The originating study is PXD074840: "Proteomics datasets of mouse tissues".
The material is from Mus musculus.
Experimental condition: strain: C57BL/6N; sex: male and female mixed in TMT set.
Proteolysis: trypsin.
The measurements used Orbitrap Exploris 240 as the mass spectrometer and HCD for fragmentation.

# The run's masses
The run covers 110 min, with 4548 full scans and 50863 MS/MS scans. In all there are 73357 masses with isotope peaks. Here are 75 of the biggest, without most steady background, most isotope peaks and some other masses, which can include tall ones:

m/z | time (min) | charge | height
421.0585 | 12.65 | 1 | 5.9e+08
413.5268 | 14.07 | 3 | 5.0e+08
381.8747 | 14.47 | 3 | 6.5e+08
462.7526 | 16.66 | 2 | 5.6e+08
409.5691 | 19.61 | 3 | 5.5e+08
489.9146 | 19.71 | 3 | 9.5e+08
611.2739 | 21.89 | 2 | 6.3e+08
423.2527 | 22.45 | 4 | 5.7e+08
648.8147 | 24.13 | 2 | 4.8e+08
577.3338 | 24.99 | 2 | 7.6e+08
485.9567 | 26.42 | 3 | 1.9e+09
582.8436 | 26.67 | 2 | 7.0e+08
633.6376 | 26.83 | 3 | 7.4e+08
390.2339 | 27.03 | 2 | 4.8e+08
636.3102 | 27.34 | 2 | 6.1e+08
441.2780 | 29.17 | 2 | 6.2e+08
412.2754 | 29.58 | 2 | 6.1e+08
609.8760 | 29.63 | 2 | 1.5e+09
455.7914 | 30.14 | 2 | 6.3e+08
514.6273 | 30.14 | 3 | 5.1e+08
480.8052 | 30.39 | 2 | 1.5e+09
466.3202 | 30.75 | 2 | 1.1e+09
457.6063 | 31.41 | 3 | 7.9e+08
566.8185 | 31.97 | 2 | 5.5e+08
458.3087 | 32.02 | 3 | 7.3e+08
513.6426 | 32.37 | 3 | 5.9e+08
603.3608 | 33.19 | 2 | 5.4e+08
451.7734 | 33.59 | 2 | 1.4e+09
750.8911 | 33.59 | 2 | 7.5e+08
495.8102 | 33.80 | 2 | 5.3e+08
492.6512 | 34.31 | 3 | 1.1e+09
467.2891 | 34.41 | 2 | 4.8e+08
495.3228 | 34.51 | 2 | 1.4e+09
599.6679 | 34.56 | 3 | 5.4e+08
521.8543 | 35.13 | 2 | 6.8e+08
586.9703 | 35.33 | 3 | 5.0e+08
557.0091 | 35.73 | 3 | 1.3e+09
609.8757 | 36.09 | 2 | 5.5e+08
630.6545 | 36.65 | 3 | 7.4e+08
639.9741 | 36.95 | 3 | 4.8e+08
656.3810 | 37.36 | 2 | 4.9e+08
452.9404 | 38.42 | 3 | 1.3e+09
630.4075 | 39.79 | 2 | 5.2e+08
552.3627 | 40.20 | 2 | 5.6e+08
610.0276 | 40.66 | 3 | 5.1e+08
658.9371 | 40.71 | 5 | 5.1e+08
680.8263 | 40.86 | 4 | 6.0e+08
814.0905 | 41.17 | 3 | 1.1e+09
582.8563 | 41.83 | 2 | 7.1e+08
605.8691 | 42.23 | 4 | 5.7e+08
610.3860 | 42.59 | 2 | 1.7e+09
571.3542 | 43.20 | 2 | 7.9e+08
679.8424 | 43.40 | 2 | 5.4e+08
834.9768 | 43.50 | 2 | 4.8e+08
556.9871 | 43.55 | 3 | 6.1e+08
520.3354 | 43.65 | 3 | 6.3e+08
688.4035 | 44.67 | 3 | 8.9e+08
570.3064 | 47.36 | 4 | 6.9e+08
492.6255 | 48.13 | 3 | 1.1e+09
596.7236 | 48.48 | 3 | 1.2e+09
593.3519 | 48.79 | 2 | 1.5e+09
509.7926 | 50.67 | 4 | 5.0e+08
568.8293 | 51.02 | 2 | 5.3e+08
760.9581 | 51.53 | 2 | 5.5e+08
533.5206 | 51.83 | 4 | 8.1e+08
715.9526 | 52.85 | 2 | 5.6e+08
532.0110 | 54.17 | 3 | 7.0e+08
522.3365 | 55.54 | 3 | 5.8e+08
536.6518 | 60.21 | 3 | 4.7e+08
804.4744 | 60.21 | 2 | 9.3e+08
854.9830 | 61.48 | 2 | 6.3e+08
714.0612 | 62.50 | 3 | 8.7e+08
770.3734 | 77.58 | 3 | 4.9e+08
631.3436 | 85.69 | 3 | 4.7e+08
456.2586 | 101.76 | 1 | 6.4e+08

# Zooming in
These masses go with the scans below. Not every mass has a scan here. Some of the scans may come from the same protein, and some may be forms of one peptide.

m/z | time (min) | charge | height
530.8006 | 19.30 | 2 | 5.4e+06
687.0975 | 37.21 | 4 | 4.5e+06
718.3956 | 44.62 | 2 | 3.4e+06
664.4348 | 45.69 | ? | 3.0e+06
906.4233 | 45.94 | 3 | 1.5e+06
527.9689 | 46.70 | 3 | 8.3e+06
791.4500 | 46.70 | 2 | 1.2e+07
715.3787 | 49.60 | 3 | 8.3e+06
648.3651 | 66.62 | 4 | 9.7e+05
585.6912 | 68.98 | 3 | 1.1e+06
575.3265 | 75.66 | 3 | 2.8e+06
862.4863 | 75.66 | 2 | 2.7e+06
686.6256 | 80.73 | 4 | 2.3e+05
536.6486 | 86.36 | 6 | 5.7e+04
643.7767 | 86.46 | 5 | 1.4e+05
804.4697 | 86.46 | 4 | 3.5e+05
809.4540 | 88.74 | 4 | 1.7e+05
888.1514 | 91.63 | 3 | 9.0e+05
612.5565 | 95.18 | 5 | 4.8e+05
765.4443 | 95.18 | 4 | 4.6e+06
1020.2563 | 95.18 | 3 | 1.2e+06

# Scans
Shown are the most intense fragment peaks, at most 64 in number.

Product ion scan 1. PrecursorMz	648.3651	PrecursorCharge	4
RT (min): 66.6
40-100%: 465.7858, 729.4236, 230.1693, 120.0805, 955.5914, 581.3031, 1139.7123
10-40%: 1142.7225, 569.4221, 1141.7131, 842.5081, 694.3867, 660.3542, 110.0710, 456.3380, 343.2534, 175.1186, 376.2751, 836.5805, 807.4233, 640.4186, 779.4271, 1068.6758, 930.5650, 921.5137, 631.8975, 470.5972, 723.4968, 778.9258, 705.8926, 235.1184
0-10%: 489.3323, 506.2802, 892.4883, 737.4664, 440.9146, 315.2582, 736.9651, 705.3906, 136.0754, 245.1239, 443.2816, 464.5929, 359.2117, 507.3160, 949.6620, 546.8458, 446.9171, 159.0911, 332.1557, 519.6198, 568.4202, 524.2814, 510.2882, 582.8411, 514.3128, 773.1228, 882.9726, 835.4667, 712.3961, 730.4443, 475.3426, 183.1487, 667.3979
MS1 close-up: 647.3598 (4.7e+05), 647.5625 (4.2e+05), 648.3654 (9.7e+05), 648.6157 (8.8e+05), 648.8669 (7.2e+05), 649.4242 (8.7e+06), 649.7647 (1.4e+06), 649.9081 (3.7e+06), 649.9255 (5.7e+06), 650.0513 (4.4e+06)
Sequences that fit: {"[+229.1629]-DLK[+229.1629]DPHSSAFLNLIGYVSR": "99%"}
Source protein: Biliverdin reductase A (Blvra, Q9CY64)
Assigned peaks: 110.07 = immonium H, 120.08 = immonium F, 136.08 = immonium Y, 175.12 = y1, 230.17 = intact tag, 245.12 = y2-NH3, 446.92 = b8^3, 465.79 = b4^2, 470.60 = b9^3, 514.31 = b5^2, 519.62 = b10^3, 524.28 = y4, 581.30 = y5, 582.84 = b6^2, 694.39 = y6, 705.39 = b9^2, 705.89 = b9^2 iso1, 778.93 = b10^2, 779.43 = b10^2 iso1, 835.47 = b11^2, 892.49 = b12^2, 921.51 = y8, 930.57 = b4

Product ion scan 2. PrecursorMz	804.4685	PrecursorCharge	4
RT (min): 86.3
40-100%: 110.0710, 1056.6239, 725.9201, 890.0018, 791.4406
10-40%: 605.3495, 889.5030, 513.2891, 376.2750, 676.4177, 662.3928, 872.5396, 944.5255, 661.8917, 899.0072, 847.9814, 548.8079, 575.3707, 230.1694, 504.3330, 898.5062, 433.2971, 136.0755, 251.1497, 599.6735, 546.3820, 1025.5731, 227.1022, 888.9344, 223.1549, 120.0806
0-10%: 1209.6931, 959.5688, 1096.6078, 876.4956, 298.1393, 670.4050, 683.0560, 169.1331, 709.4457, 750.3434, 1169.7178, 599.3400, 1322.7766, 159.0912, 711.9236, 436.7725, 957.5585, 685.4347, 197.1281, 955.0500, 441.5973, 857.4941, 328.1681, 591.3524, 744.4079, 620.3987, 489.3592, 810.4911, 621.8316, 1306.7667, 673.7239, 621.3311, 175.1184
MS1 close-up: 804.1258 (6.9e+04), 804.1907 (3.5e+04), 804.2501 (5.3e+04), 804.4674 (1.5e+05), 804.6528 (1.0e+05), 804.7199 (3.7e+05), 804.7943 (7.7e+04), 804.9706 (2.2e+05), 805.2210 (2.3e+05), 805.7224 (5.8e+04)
Sequences that fit: {"[+229.1629]-RWLPAGDALLQMITIHLPSPVTAQK[+229.1629]": "99%"}
Source protein: Elongation factor 2 (Eef2, P58252)
Assigned peaks: 110.07 = immonium H, 159.09 = immonium W, 169.13 = internal-PV-CO, 197.13 = internal-PV, 223.15 = internal-IH-CO, 230.17 = intact tag, 251.15 = internal-IH, 376.28 = y1, 436.77 = y6^2, 504.33 = y2, 513.29 = b7^2, 548.81 = b8^2, 575.37 = y3, 605.35 = b9^2, 661.89 = b10^2, 662.39 = b10^2 iso1, 676.42 = y4, 685.43 = b3, 725.92 = b11^2, 791.44 = b12^2, 847.98 = b13^2, 872.54 = y6, 889.50 = b14-H2O^2, 890.00 = b14-NH3^2, 898.51 = b14^2, 899.01 = b14^2 iso1, 955.05 = b15^2, 959.57 = y7, 1025.57 = b7, 1056.62 = y8, 1096.61 = b8, 1169.72 = y9, 1209.69 = b9, 1306.77 = y10, 1322.78 = b10
Likely co-fragmented peptide: [+229.1629]-LQSGELSPEAVLFTYLGK[+229.1629] (3+, m/z 804.13): 433.30 = y2, 546.38 = y3, 709.45 = y4, 744.41 = b5, 810.49 = y5, 857.49 = b6, 944.53 = b7, 957.56 = y6

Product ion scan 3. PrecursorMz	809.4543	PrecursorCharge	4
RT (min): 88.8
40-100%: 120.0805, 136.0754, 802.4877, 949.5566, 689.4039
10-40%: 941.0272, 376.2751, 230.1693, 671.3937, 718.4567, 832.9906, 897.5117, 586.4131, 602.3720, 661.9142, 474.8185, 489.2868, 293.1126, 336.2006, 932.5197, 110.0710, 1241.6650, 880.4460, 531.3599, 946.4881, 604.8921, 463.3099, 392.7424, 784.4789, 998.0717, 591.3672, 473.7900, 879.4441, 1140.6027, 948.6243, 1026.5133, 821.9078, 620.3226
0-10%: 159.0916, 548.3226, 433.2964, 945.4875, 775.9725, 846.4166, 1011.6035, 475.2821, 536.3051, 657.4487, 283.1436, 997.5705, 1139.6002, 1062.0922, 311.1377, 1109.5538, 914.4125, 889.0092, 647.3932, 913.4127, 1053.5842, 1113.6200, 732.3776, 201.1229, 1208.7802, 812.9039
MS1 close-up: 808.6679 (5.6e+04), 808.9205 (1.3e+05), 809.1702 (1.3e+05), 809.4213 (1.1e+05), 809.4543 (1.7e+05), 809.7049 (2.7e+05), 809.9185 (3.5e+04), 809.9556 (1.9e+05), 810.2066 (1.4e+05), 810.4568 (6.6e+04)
Sequences that fit: {"[+229.1629]-STAISLFYELSENDLNFIK[+229.1629]QSK[+229.1629]": "99%"}
Source protein: Elongation factor 2 (Eef2, P58252)
Assigned peaks: 120.08 = immonium F, 136.08 = immonium Y, 201.12 = internal-IS, 230.17 = intact tag, 283.14 = internal-FY-CO, 293.11 = internal-YE, 311.14 = internal-FY, 376.28 = y1, 463.31 = y2, 474.82 = y4^2, 489.29 = b3, 531.36 = y5^2, 591.37 = y3, 602.37 = b4, 604.89 = y6^2, 661.91 = y7^2, 671.39 = b5-H2O, 689.40 = b5, 718.46 = y8^2, 775.97 = y9^2, 784.48 = b6-H2O, 802.49 = b6, 832.99 = y10^2, 897.51 = y11^2, 932.52 = y12-NH3^2, 941.03 = y12^2, 948.62 = y4, 949.56 = b7, 997.57 = y13^2, 998.07 = y13^2 iso1, 1053.58 = y14-NH3^2, 1062.09 = y14^2, 1208.78 = y6, 1241.67 = b9
Likely co-fragmented peptide: [+229.1629]-DQFPEVYVPTVFENYVADIEVDGK[+229.1629] (4+, m/z 808.67): 433.30 = y2, 548.32 = y3, 620.32 = b3, 647.39 = y4, 846.42 = b5, 945.49 = b6

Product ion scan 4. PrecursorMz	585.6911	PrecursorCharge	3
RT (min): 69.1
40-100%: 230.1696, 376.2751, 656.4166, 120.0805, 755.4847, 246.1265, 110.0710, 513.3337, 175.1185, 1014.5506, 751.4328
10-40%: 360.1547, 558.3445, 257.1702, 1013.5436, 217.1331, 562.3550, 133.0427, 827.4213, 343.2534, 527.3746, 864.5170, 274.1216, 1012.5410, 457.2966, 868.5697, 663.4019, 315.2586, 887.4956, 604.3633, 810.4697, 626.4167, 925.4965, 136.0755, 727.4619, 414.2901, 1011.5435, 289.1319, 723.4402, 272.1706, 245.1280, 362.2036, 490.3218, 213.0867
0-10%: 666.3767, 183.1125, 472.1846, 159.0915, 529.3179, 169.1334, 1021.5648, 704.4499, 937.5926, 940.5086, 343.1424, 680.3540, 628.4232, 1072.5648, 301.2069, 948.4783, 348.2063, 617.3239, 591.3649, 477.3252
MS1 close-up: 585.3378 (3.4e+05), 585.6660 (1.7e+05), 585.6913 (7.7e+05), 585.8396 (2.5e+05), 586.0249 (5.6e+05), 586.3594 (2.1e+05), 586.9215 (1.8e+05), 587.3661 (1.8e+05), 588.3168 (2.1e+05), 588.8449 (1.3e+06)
Sequences that fit: {"[+229.1629]-ALLEVIC[+57.0215]TLHK[+229.1629]": "99%"}
Source protein: Phosphorylase b kinase gamma catalytic chain, skeletal muscle/heart isoform (Phkg1, P07934)
Assigned peaks: 110.07 = immonium H, 133.04 = immonium C(cam), 230.17 = intact tag, 257.17 = y2^2, 301.21 = b1, 376.28 = y1, 414.29 = b2, 513.33 = y2, 527.37 = b3, 626.42 = y3, 628.42 = a4, 656.42 = b4, 727.46 = y4, 755.48 = b5, 868.57 = b6, 887.50 = y5

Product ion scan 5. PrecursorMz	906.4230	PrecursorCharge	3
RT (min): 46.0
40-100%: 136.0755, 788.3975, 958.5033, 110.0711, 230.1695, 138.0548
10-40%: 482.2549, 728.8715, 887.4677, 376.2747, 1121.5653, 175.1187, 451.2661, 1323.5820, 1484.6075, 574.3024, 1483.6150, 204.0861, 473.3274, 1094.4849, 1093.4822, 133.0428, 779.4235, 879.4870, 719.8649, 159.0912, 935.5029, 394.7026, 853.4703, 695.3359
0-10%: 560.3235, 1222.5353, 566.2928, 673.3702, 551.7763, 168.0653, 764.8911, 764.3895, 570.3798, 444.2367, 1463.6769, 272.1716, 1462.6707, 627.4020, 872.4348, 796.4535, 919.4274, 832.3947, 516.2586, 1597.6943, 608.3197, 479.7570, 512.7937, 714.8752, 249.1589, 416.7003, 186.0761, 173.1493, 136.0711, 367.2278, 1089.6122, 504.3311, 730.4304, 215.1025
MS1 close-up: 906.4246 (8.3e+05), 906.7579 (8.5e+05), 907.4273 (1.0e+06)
Sequences that fit: {"[+229.1629]-SQEVDVAYIC[+57.0215]TESSSHEDYIR": "99%"}
Source protein: Biliverdin reductase A (Blvra, Q9CY64)
Assigned peaks: 110.07 = immonium H, 133.04 = immonium C(cam), 136.08 = immonium Y, 175.12 = y1, 215.10 = internal-VD, 230.17 = intact tag, 416.70 = y6^2, 451.27 = y3, 566.29 = y4, 574.30 = b3, 673.37 = b4, 695.34 = y5, 788.40 = b5, 832.39 = y6, 887.47 = b6, 919.43 = y7, 958.50 = b7, 1093.48 = y9, 1094.48 = y9 iso1, 1121.57 = b8, 1222.54 = y10, 1323.58 = y11, 1483.62 = y12, 1484.61 = y12 iso1

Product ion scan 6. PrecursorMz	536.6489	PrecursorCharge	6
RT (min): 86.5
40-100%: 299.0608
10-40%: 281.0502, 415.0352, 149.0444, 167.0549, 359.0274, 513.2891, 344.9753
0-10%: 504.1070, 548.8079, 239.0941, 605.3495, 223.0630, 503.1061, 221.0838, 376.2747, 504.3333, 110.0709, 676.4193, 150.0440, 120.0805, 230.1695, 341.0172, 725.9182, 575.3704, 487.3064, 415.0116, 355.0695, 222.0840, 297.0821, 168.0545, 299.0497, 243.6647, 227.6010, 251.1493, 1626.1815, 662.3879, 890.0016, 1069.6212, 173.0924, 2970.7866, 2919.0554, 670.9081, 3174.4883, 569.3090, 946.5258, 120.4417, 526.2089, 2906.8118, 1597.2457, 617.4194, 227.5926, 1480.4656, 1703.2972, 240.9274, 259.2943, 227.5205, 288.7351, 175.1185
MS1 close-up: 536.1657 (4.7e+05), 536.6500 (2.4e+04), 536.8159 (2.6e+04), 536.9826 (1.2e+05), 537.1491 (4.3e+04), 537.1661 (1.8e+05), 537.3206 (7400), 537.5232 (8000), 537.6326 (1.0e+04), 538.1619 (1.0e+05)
Same neutral mass as scan 2, at another charge and at about the same time. The peaks in common include that scan's b7^2, b8^2, b9^2, b11^2, y1, y2, y3 and y4.
Sequences that fit: {"[+229.1629]-RWLPAGDALLQMITIHLPSPVTAQK[+229.1629]": "90%"}
Source protein: Elongation factor 2 (Eef2, P58252)
Assigned peaks: 110.07 = immonium H, 230.17 = intact tag, 376.27 = y1, 487.31 = y2-NH3, 504.33 = y2, 513.29 = b7^2, 548.81 = b8^2, 575.37 = y3, 605.35 = b9^2, 676.42 = y4, 725.92 = b11^2, 890.00 = b14-NH3^2

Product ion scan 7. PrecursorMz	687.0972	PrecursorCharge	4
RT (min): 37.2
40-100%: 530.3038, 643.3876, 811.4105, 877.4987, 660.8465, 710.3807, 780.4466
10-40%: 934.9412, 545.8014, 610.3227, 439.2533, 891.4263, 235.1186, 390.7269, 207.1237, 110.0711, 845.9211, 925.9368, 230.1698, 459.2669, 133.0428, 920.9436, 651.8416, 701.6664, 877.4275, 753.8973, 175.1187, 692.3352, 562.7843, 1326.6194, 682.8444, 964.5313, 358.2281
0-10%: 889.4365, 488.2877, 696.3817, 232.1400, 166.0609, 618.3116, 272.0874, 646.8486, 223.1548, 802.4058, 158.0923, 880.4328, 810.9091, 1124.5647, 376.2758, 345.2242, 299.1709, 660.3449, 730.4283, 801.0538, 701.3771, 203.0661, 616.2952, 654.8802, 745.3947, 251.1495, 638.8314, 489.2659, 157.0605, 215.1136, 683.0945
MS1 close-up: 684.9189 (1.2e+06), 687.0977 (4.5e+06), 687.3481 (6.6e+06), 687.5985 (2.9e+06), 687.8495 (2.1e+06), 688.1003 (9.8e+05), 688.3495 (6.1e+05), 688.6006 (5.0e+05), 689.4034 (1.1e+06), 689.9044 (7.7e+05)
Sequences that fit: {"[+229.1629]-QMEK[+229.1629]DETVSDC[+57.0215]SPHIANIGR": "99%"}
Source protein: F-actin-capping protein subunit beta (Capzb, P47757)
Assigned peaks: 110.07 = immonium H, 133.04 = immonium C(cam), 158.09 = y1-NH3, 175.12 = y1, 203.07 = internal-SD, 207.12 = internal-PH-CO, 215.11 = y2-NH3, 223.15 = internal-HI-CO, 230.17 = intact tag, 232.14 = y2, 235.12 = internal-PH, 251.15 = internal-HI, 299.17 = internal-IAN, 345.22 = y3, 358.23 = b1, 390.73 = y7^2, 439.25 = y8^2, 459.27 = y4, 488.29 = b4^2, 489.27 = b2, 530.30 = y5, 545.80 = b5^2, 562.78 = y10^2, 610.32 = b6^2, 618.31 = b3, 643.39 = y6, 651.84 = b7-H2O^2, 660.85 = b7^2, 682.84 = p-NH3^4, 683.09 = p-NH3^4 iso1, 701.38 = b8-H2O^2, 701.67 = b14^3, 710.38 = b8^2, 753.90 = b9^2, 780.45 = y7, 801.05 = b17^3, 802.41 = b10-H2O^2, 811.41 = b10^2, 877.50 = y8, 891.43 = b11^2, 925.94 = b12-H2O^2, 934.94 = b12^2, 964.53 = y9, 1124.56 = y10, 1326.62 = y12

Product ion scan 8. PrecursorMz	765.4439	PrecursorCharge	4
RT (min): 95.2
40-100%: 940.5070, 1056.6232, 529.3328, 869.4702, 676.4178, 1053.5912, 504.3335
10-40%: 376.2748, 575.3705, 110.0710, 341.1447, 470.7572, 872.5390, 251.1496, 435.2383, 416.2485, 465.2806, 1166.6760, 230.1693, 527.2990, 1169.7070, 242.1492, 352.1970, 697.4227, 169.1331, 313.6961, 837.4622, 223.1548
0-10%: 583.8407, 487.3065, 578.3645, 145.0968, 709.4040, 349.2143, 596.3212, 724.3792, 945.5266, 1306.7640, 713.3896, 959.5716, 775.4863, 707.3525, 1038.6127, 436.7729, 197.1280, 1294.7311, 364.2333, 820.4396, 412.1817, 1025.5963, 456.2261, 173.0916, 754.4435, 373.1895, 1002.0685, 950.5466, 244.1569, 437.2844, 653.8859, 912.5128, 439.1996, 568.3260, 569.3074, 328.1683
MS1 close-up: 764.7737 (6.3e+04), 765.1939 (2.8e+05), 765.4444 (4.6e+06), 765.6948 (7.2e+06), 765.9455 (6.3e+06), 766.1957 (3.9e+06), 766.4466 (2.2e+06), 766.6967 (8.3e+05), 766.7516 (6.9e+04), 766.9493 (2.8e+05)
Against scan 2, this peptide measures about 156.10 Da lighter. Recurring here: that scan's y3, y4, y6, y6^2, y7, y8, y9 and y10. Moved by the same mass: that scan's b3 to 529.33 (b2 here), b7 to 869.47 (b6 here), b8 to 940.51 (b7 here), b9 to 1053.59 (b8 here), b10 to 1166.68 (b9 here).
Sequences that fit: {"[+229.1629]-WLPAGDALLQMITIHLPSPVTAQK[+229.1629]": "99%"}
Source protein: Elongation factor 2 (Eef2, P58252)
Assigned peaks: 110.07 = immonium H, 145.10 = internal-TA-CO, 169.13 = internal-PV-CO, 173.09 = internal-TA, 197.13 = internal-PV, 223.15 = internal-IH-CO, 230.17 = intact tag, 242.15 = internal-LQ, 244.16 = y2-NH3^2, 251.15 = internal-IH, 341.14 = internal-PAGD, 352.20 = internal-TIH, 364.23 = internal-IHL, 373.19 = internal-LQM, 376.27 = y1, 412.18 = internal-PAGDA, 416.25 = b1, 436.77 = y6^2, 465.28 = internal-ITIH, 487.31 = y2-NH3, 504.33 = y2, 529.33 = b2, 575.37 = y3, 653.89 = y10^2, 676.42 = y4, 697.42 = b4, 754.44 = b5, 775.49 = y5, 869.47 = b6, 872.54 = y6, 912.51 = a7, 940.51 = b7, 945.53 = b15^2, 959.57 = y7, 1002.07 = b16^2, 1025.60 = a8, 1038.61 = y8-H2O, 1053.59 = b8, 1056.62 = y8, 1166.68 = b9, 1169.71 = y9, 1294.73 = b10, 1306.76 = y10

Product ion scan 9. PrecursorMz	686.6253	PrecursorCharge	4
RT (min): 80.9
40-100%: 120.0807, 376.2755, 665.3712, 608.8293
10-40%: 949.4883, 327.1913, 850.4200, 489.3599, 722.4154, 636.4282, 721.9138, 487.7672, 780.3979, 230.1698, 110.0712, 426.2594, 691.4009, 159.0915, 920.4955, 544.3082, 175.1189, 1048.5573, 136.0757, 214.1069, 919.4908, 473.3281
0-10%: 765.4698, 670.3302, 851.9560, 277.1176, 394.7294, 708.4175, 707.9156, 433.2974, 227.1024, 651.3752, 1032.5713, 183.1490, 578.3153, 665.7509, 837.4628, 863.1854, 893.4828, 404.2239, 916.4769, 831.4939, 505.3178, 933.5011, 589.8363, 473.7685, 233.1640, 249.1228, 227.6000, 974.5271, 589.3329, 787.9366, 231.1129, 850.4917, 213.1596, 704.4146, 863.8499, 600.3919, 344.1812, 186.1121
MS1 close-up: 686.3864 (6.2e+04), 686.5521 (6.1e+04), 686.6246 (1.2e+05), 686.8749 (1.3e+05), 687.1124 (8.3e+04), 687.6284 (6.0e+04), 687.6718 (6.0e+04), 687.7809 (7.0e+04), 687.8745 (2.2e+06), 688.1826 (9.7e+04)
Sequences that fit: {"[+229.1629]-VLHEEHIELLMEEFEFLK[+229.1629]": "99%"}
Source protein: Biliverdin reductase A (Blvra, Q9CY64)
Assigned peaks: 110.07 = immonium H, 120.08 = immonium F, 230.17 = intact tag, 249.12 = internal-EF-CO, 277.12 = internal-EF, 376.28 = y1, 487.77 = b6^2, 489.36 = y2, 544.31 = b7^2, 608.83 = b8^2, 636.43 = y3, 665.37 = b9^2, 708.42 = b4, 721.91 = b10^2, 722.42 = b10^2 iso1, 765.47 = y4, 837.46 = b5, 851.96 = b12^2, 916.48 = b13^2, 974.53 = b6

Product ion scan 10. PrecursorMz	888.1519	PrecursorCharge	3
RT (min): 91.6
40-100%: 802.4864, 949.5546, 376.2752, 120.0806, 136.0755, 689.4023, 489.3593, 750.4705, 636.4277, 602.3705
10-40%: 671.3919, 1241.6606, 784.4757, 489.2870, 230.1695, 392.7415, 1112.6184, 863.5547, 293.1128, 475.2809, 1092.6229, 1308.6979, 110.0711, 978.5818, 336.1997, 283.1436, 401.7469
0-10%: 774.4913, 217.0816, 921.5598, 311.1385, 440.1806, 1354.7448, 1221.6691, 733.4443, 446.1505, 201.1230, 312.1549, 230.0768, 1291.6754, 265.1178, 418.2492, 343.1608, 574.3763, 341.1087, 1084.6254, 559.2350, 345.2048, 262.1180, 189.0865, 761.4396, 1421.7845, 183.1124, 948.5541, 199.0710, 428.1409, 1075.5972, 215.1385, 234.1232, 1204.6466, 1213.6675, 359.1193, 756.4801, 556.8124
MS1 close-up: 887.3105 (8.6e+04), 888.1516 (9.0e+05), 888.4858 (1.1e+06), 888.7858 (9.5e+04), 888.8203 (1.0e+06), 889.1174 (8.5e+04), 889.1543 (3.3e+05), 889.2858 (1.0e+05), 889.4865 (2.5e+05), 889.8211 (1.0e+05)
Relative to scan 3, this peptide measures about 572.35 Da lighter. The peaks in common include that scan's b3, b4, b5, b6, b7, b9 and y1. Shifted by that mass: that scan's y6 to 636.43 (y3 here).
Sequences that fit: {"[+229.1629]-STAISLFYELSENDLNFIK[+229.1629]": "99%"}
Source protein: Elongation factor 2 (Eef2, P58252)
Assigned peaks: 120.08 = immonium F, 136.08 = immonium Y, 183.11 = internal-IS-H2O, 189.09 = internal-SE-CO, 199.07 = internal-SE-H2O, 201.12 = internal-IS, 217.08 = internal-SE, 230.08 = internal-ND, 230.17 = intact tag, 234.12 = internal-NF-CO, 262.12 = internal-NF, 265.12 = internal-YE-CO, 283.14 = internal-FY-CO, 293.11 = internal-YE, 311.14 = internal-FY, 341.11 = internal-END-H2O, 343.16 = internal-NDL, 359.12 = internal-END, 376.28 = y1, 418.25 = b2, 440.18 = internal-FYE, 446.15 = internal-SEND, 489.29 = b3, 489.36 = y2, 574.38 = a4, 602.37 = b4, 636.43 = y3, 671.39 = b5-H2O, 689.40 = b5, 733.44 = y4-NH3, 750.47 = y4, 774.49 = a6, 784.48 = b6-H2O, 802.49 = b6, 863.55 = y5, 921.56 = a7, 949.55 = b7, 978.58 = y6, 1075.60 = y7-NH3, 1084.63 = a8, 1092.62 = y7, 1112.62 = b8, 1204.65 = y8-NH3, 1213.67 = a9, 1221.67 = y8, 1241.66 = b9, 1291.68 = y9-NH3, 1308.70 = y9, 1354.74 = b10, 1421.78 = y10

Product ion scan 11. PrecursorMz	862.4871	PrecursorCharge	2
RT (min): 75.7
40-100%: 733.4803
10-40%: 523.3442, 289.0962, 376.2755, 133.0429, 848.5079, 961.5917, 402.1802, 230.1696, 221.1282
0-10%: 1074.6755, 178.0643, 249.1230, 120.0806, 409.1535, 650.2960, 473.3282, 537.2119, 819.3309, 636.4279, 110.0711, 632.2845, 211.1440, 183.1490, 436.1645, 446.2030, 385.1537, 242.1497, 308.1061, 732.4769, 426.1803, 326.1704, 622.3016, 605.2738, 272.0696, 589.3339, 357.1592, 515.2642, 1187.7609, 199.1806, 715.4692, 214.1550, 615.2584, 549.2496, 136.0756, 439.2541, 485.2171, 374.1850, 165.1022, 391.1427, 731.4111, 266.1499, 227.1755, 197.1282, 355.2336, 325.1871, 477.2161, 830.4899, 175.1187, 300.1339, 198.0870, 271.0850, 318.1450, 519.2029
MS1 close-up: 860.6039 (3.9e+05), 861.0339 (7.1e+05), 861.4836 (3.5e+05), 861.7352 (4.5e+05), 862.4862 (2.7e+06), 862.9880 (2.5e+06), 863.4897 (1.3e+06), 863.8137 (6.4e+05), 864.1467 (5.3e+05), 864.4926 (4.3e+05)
Sequences that fit: {"TFC[+57.0215]QLILDPIFK[+229.1629]": "99%"}
Source protein: Elongation factor 2 (Eef2, P58252)
Assigned peaks: 120.08 = immonium F, 133.04 = immonium C(cam), 183.15 = internal-PI-CO, 199.18 = internal-LI-CO, 211.14 = internal-PI, 214.16 = internal-QL-CO, 221.13 = a2, 227.18 = internal-LI, 230.17 = intact tag, 242.15 = internal-QL, 249.12 = b2, 289.10 = internal-C[+57.0215]Q, 308.11 = internal-FC[+57.0215], 326.17 = internal-LDP, 355.23 = internal-QLI, 376.28 = y1, 391.14 = b3-H2O, 402.18 = internal-C[+57.0215]QL, 409.15 = b3, 436.16 = internal-FC[+57.0215]Q, 439.25 = internal-ILDP, 515.26 = internal-C[+57.0215]QLI, 519.20 = b4-H2O, 523.34 = y2, 537.21 = b4, 549.25 = internal-FC[+57.0215]QL, 622.30 = a5, 632.28 = b5-H2O, 636.43 = y3, 650.30 = b5, 715.47 = y4-H2O, 733.48 = y4, 830.49 = y5-H2O, 848.51 = y5, 961.59 = y6, 1074.68 = y7, 1187.76 = y8

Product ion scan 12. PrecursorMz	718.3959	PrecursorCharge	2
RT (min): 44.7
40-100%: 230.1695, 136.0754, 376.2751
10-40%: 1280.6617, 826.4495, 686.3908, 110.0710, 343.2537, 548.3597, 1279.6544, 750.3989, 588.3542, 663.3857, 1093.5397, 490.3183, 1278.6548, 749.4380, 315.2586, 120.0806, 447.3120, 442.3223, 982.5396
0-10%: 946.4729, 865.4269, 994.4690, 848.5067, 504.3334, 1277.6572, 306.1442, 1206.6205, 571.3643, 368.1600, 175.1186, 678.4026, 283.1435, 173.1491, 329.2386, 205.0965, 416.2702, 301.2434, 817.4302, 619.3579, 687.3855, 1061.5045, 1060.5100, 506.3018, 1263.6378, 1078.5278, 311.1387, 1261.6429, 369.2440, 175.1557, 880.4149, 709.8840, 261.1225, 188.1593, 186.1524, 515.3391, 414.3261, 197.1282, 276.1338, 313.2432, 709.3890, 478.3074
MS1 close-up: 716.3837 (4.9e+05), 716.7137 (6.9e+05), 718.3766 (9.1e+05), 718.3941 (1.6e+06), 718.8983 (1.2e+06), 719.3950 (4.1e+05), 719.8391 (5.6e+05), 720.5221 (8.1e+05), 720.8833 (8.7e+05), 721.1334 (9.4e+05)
Sequences that fit: {"[+229.1629]-LVEDMENK[+229.1629]": "99%"}
Source protein: F-actin-capping protein subunit beta (Capzb, P47757)
Assigned peaks: 230.17 = intact tag, 315.26 = a1, 343.25 = b1, 376.28 = y1, 414.33 = a2, 442.32 = b2, 490.32 = y2, 571.36 = b3, 619.36 = y3, 686.39 = b4, 709.39 = p-H2O^2, 709.88 = p-NH3^2, 750.40 = y4, 817.43 = b5, 865.43 = y5, 946.47 = b6, 994.47 = y6, 1060.51 = b7, 1061.50 = b7 iso1, 1093.54 = y7

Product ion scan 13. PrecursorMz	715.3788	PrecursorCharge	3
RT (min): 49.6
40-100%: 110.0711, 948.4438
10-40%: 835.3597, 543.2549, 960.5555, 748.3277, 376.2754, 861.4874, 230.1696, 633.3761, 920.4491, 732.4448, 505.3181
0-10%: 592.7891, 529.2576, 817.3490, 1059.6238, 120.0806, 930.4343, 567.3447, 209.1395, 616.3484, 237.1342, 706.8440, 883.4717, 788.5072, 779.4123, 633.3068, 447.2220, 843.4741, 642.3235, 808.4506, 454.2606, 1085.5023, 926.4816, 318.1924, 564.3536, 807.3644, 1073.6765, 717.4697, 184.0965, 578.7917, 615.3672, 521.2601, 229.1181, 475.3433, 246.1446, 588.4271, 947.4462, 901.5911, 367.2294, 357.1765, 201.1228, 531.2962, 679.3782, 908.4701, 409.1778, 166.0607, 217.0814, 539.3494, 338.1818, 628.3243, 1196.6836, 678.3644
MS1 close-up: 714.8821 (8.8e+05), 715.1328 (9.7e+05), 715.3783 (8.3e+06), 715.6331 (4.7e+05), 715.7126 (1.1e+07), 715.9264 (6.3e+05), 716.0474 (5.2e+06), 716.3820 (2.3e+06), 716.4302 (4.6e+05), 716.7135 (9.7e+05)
Sequences that fit: {"[+229.1629]-GC[+57.0215]WDSIHVVEVQEK[+229.1629]": "99%"}
Source protein: F-actin-capping protein subunit beta (Capzb, P47757)
Assigned peaks: 110.07 = immonium H, 201.12 = internal-SI, 209.14 = internal-HV-CO, 229.12 = internal-VE, 230.17 = intact tag, 237.13 = internal-HV, 338.18 = internal-SIH, 357.18 = internal-EVQ, 376.28 = y1, 447.22 = b2, 505.32 = y2, 543.25 = b7^2, 592.79 = b8^2, 615.37 = y3-H2O, 616.35 = y3-NH3, 633.31 = b3, 633.38 = y3, 642.32 = b9^2, 706.84 = b10^2, 732.44 = y4, 748.33 = b4, 807.36 = a5, 817.35 = b5-H2O, 835.36 = b5, 843.47 = y5-H2O, 861.49 = y5, 920.45 = a6, 930.43 = b6-H2O, 948.44 = b6, 960.56 = y6, 1059.62 = y7, 1085.50 = b7, 1196.68 = y8

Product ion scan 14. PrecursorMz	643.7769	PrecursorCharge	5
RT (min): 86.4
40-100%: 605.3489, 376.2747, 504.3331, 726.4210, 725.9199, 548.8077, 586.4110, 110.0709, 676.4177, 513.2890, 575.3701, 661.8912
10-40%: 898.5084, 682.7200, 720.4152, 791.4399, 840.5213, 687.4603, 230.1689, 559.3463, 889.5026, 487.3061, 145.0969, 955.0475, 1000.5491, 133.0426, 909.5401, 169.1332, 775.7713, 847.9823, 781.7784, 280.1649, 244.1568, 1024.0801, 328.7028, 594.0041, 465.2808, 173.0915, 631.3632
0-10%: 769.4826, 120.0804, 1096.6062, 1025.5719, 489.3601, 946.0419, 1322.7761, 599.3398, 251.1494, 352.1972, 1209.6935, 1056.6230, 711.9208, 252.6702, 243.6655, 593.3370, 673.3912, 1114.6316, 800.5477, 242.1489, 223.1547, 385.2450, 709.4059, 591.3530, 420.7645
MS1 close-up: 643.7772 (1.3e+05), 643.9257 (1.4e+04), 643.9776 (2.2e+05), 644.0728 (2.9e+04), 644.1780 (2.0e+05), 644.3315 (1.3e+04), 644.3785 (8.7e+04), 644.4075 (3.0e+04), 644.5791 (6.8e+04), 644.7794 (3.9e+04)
Same neutral mass as scan 6, in a different charge state and at about the same time. Shared peaks include scan 6's b7^2, b8^2, b9^2, b11^2, y1, y2, y3 and y4.
Sequences that fit: {"[+229.1629]-RWLPAGDALLQMITIHLPSPVTAQK[+229.1629]": "99%"}
Source protein: Elongation factor 2 (Eef2, P58252)
Assigned peaks: 110.07 = immonium H, 145.10 = internal-TA-CO, 173.09 = internal-TA, 223.15 = internal-IH-CO, 230.17 = intact tag, 242.15 = internal-LQ, 244.16 = y2-NH3^2, 251.15 = internal-IH, 252.67 = y2^2, 352.20 = internal-TIH, 376.27 = y1, 465.28 = internal-ITIH, 487.31 = y2-NH3, 504.33 = y2, 513.29 = b7^2, 548.81 = b8^2, 575.37 = y3, 605.35 = b9^2, 661.89 = b10^2, 676.42 = y4, 682.72 = b16^3, 720.42 = b17^3, 725.92 = b11^2, 726.42 = b11^2 iso1, 781.78 = b19^3, 791.44 = b12^2, 847.98 = b13^2, 889.50 = b14-H2O^2, 898.51 = b14^2, 946.04 = b15-H2O^2, 955.05 = b15^2, 1025.57 = b7, 1056.62 = y8, 1096.61 = b8, 1209.69 = b9, 1322.78 = b10

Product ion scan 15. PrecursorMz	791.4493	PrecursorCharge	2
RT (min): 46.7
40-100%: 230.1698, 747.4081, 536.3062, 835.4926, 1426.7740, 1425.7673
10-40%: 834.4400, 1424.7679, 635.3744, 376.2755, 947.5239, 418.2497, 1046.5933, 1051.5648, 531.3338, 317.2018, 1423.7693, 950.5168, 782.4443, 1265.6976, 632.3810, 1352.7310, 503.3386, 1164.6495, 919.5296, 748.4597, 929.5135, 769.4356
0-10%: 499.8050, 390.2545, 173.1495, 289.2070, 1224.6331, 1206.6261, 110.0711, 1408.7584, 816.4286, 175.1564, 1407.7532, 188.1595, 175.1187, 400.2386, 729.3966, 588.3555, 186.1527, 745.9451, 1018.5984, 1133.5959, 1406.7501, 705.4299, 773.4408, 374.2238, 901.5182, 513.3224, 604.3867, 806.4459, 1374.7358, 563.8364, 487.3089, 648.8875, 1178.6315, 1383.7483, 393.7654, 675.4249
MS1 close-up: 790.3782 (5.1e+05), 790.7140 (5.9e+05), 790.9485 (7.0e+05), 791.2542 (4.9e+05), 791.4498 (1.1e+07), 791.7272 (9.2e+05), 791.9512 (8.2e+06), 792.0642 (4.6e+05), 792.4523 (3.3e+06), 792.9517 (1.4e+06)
Sequences that fit: {"[+229.1629]-STLTDSLVC[+57.0215]K[+229.1629]": "99%"}
Source protein: Elongation factor 2 (Eef2, P58252)
Assigned peaks: 230.17 = intact tag, 289.21 = a1, 317.20 = b1, 376.28 = y1, 390.25 = a2, 400.24 = b2-H2O, 418.25 = b2, 503.34 = a3, 513.32 = b3-H2O, 531.33 = b3, 536.31 = y2, 604.39 = a4, 632.38 = b4, 635.37 = y3, 729.40 = b5-H2O, 747.41 = b5, 748.46 = y4, 782.44 = p-H2O^2, 806.45 = a6, 816.43 = b6-H2O, 834.44 = b6, 835.49 = y5, 919.53 = a7, 929.51 = b7-H2O, 947.52 = b7, 950.52 = y6, 1018.60 = a8, 1046.59 = b8, 1051.56 = y7, 1164.65 = y8, 1178.63 = a9, 1206.63 = b9, 1265.70 = y9

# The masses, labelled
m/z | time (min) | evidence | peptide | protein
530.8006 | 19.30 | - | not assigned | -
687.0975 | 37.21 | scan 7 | [+229.1629]-QMEK[+229.1629]DETVSDC[+57.0215]SPHIANIGR | Capzb
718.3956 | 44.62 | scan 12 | [+229.1629]-LVEDMENK[+229.1629] | Capzb
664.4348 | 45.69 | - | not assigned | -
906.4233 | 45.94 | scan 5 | [+229.1629]-SQEVDVAYIC[+57.0215]TESSSHEDYIR | Blvra
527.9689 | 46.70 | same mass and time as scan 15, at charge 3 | [+229.1629]-STLTDSLVC[+57.0215]K[+229.1629] | Eef2
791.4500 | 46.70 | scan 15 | [+229.1629]-STLTDSLVC[+57.0215]K[+229.1629] | Eef2
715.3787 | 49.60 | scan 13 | [+229.1629]-GC[+57.0215]WDSIHVVEVQEK[+229.1629] | Capzb
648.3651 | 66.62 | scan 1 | [+229.1629]-DLK[+229.1629]DPHSSAFLNLIGYVSR | Blvra
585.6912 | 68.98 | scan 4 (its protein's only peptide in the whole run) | [+229.1629]-ALLEVIC[+57.0215]TLHK[+229.1629] | Phkg1 (rests on one peptide)
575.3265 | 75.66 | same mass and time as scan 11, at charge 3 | TFC[+57.0215]QLILDPIFK[+229.1629] | Eef2
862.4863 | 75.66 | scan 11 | TFC[+57.0215]QLILDPIFK[+229.1629] | Eef2
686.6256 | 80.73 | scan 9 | [+229.1629]-VLHEEHIELLMEEFEFLK[+229.1629] | Blvra
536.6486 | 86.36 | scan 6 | [+229.1629]-RWLPAGDALLQMITIHLPSPVTAQK[+229.1629] | Eef2
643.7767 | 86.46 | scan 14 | [+229.1629]-RWLPAGDALLQMITIHLPSPVTAQK[+229.1629] | Eef2
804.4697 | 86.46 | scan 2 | [+229.1629]-RWLPAGDALLQMITIHLPSPVTAQK[+229.1629] | Eef2
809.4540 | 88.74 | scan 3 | [+229.1629]-STAISLFYELSENDLNFIK[+229.1629]QSK[+229.1629] | Eef2
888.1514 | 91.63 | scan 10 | [+229.1629]-STAISLFYELSENDLNFIK[+229.1629] | Eef2
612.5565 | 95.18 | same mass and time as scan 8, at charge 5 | [+229.1629]-WLPAGDALLQMITIHLPSPVTAQK[+229.1629] | Eef2
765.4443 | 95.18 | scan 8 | [+229.1629]-WLPAGDALLQMITIHLPSPVTAQK[+229.1629] | Eef2
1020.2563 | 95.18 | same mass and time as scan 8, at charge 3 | [+229.1629]-WLPAGDALLQMITIHLPSPVTAQK[+229.1629] | Eef2

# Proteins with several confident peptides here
- Scans 1, 5 and 9: 3 peptides of Biliverdin reductase A (Blvra, Q9CY64). These scans cover residues 26-44, 64-84 and 119-136 of its 295 residues.
- Scans 2, 3, 6, 8, 10, 11, 14 and 15: 6 peptides of Elongation factor 2 (Eef2, P58252). These scans cover residues 33-42, 72-93, 288-299 and 342-366 of its 858 residues.
- Scans 7, 12 and 13: 3 peptides of F-actin-capping protein subunit beta (Capzb, P47757). These scans cover residues 146-159 and 196-223 of its 277 residues.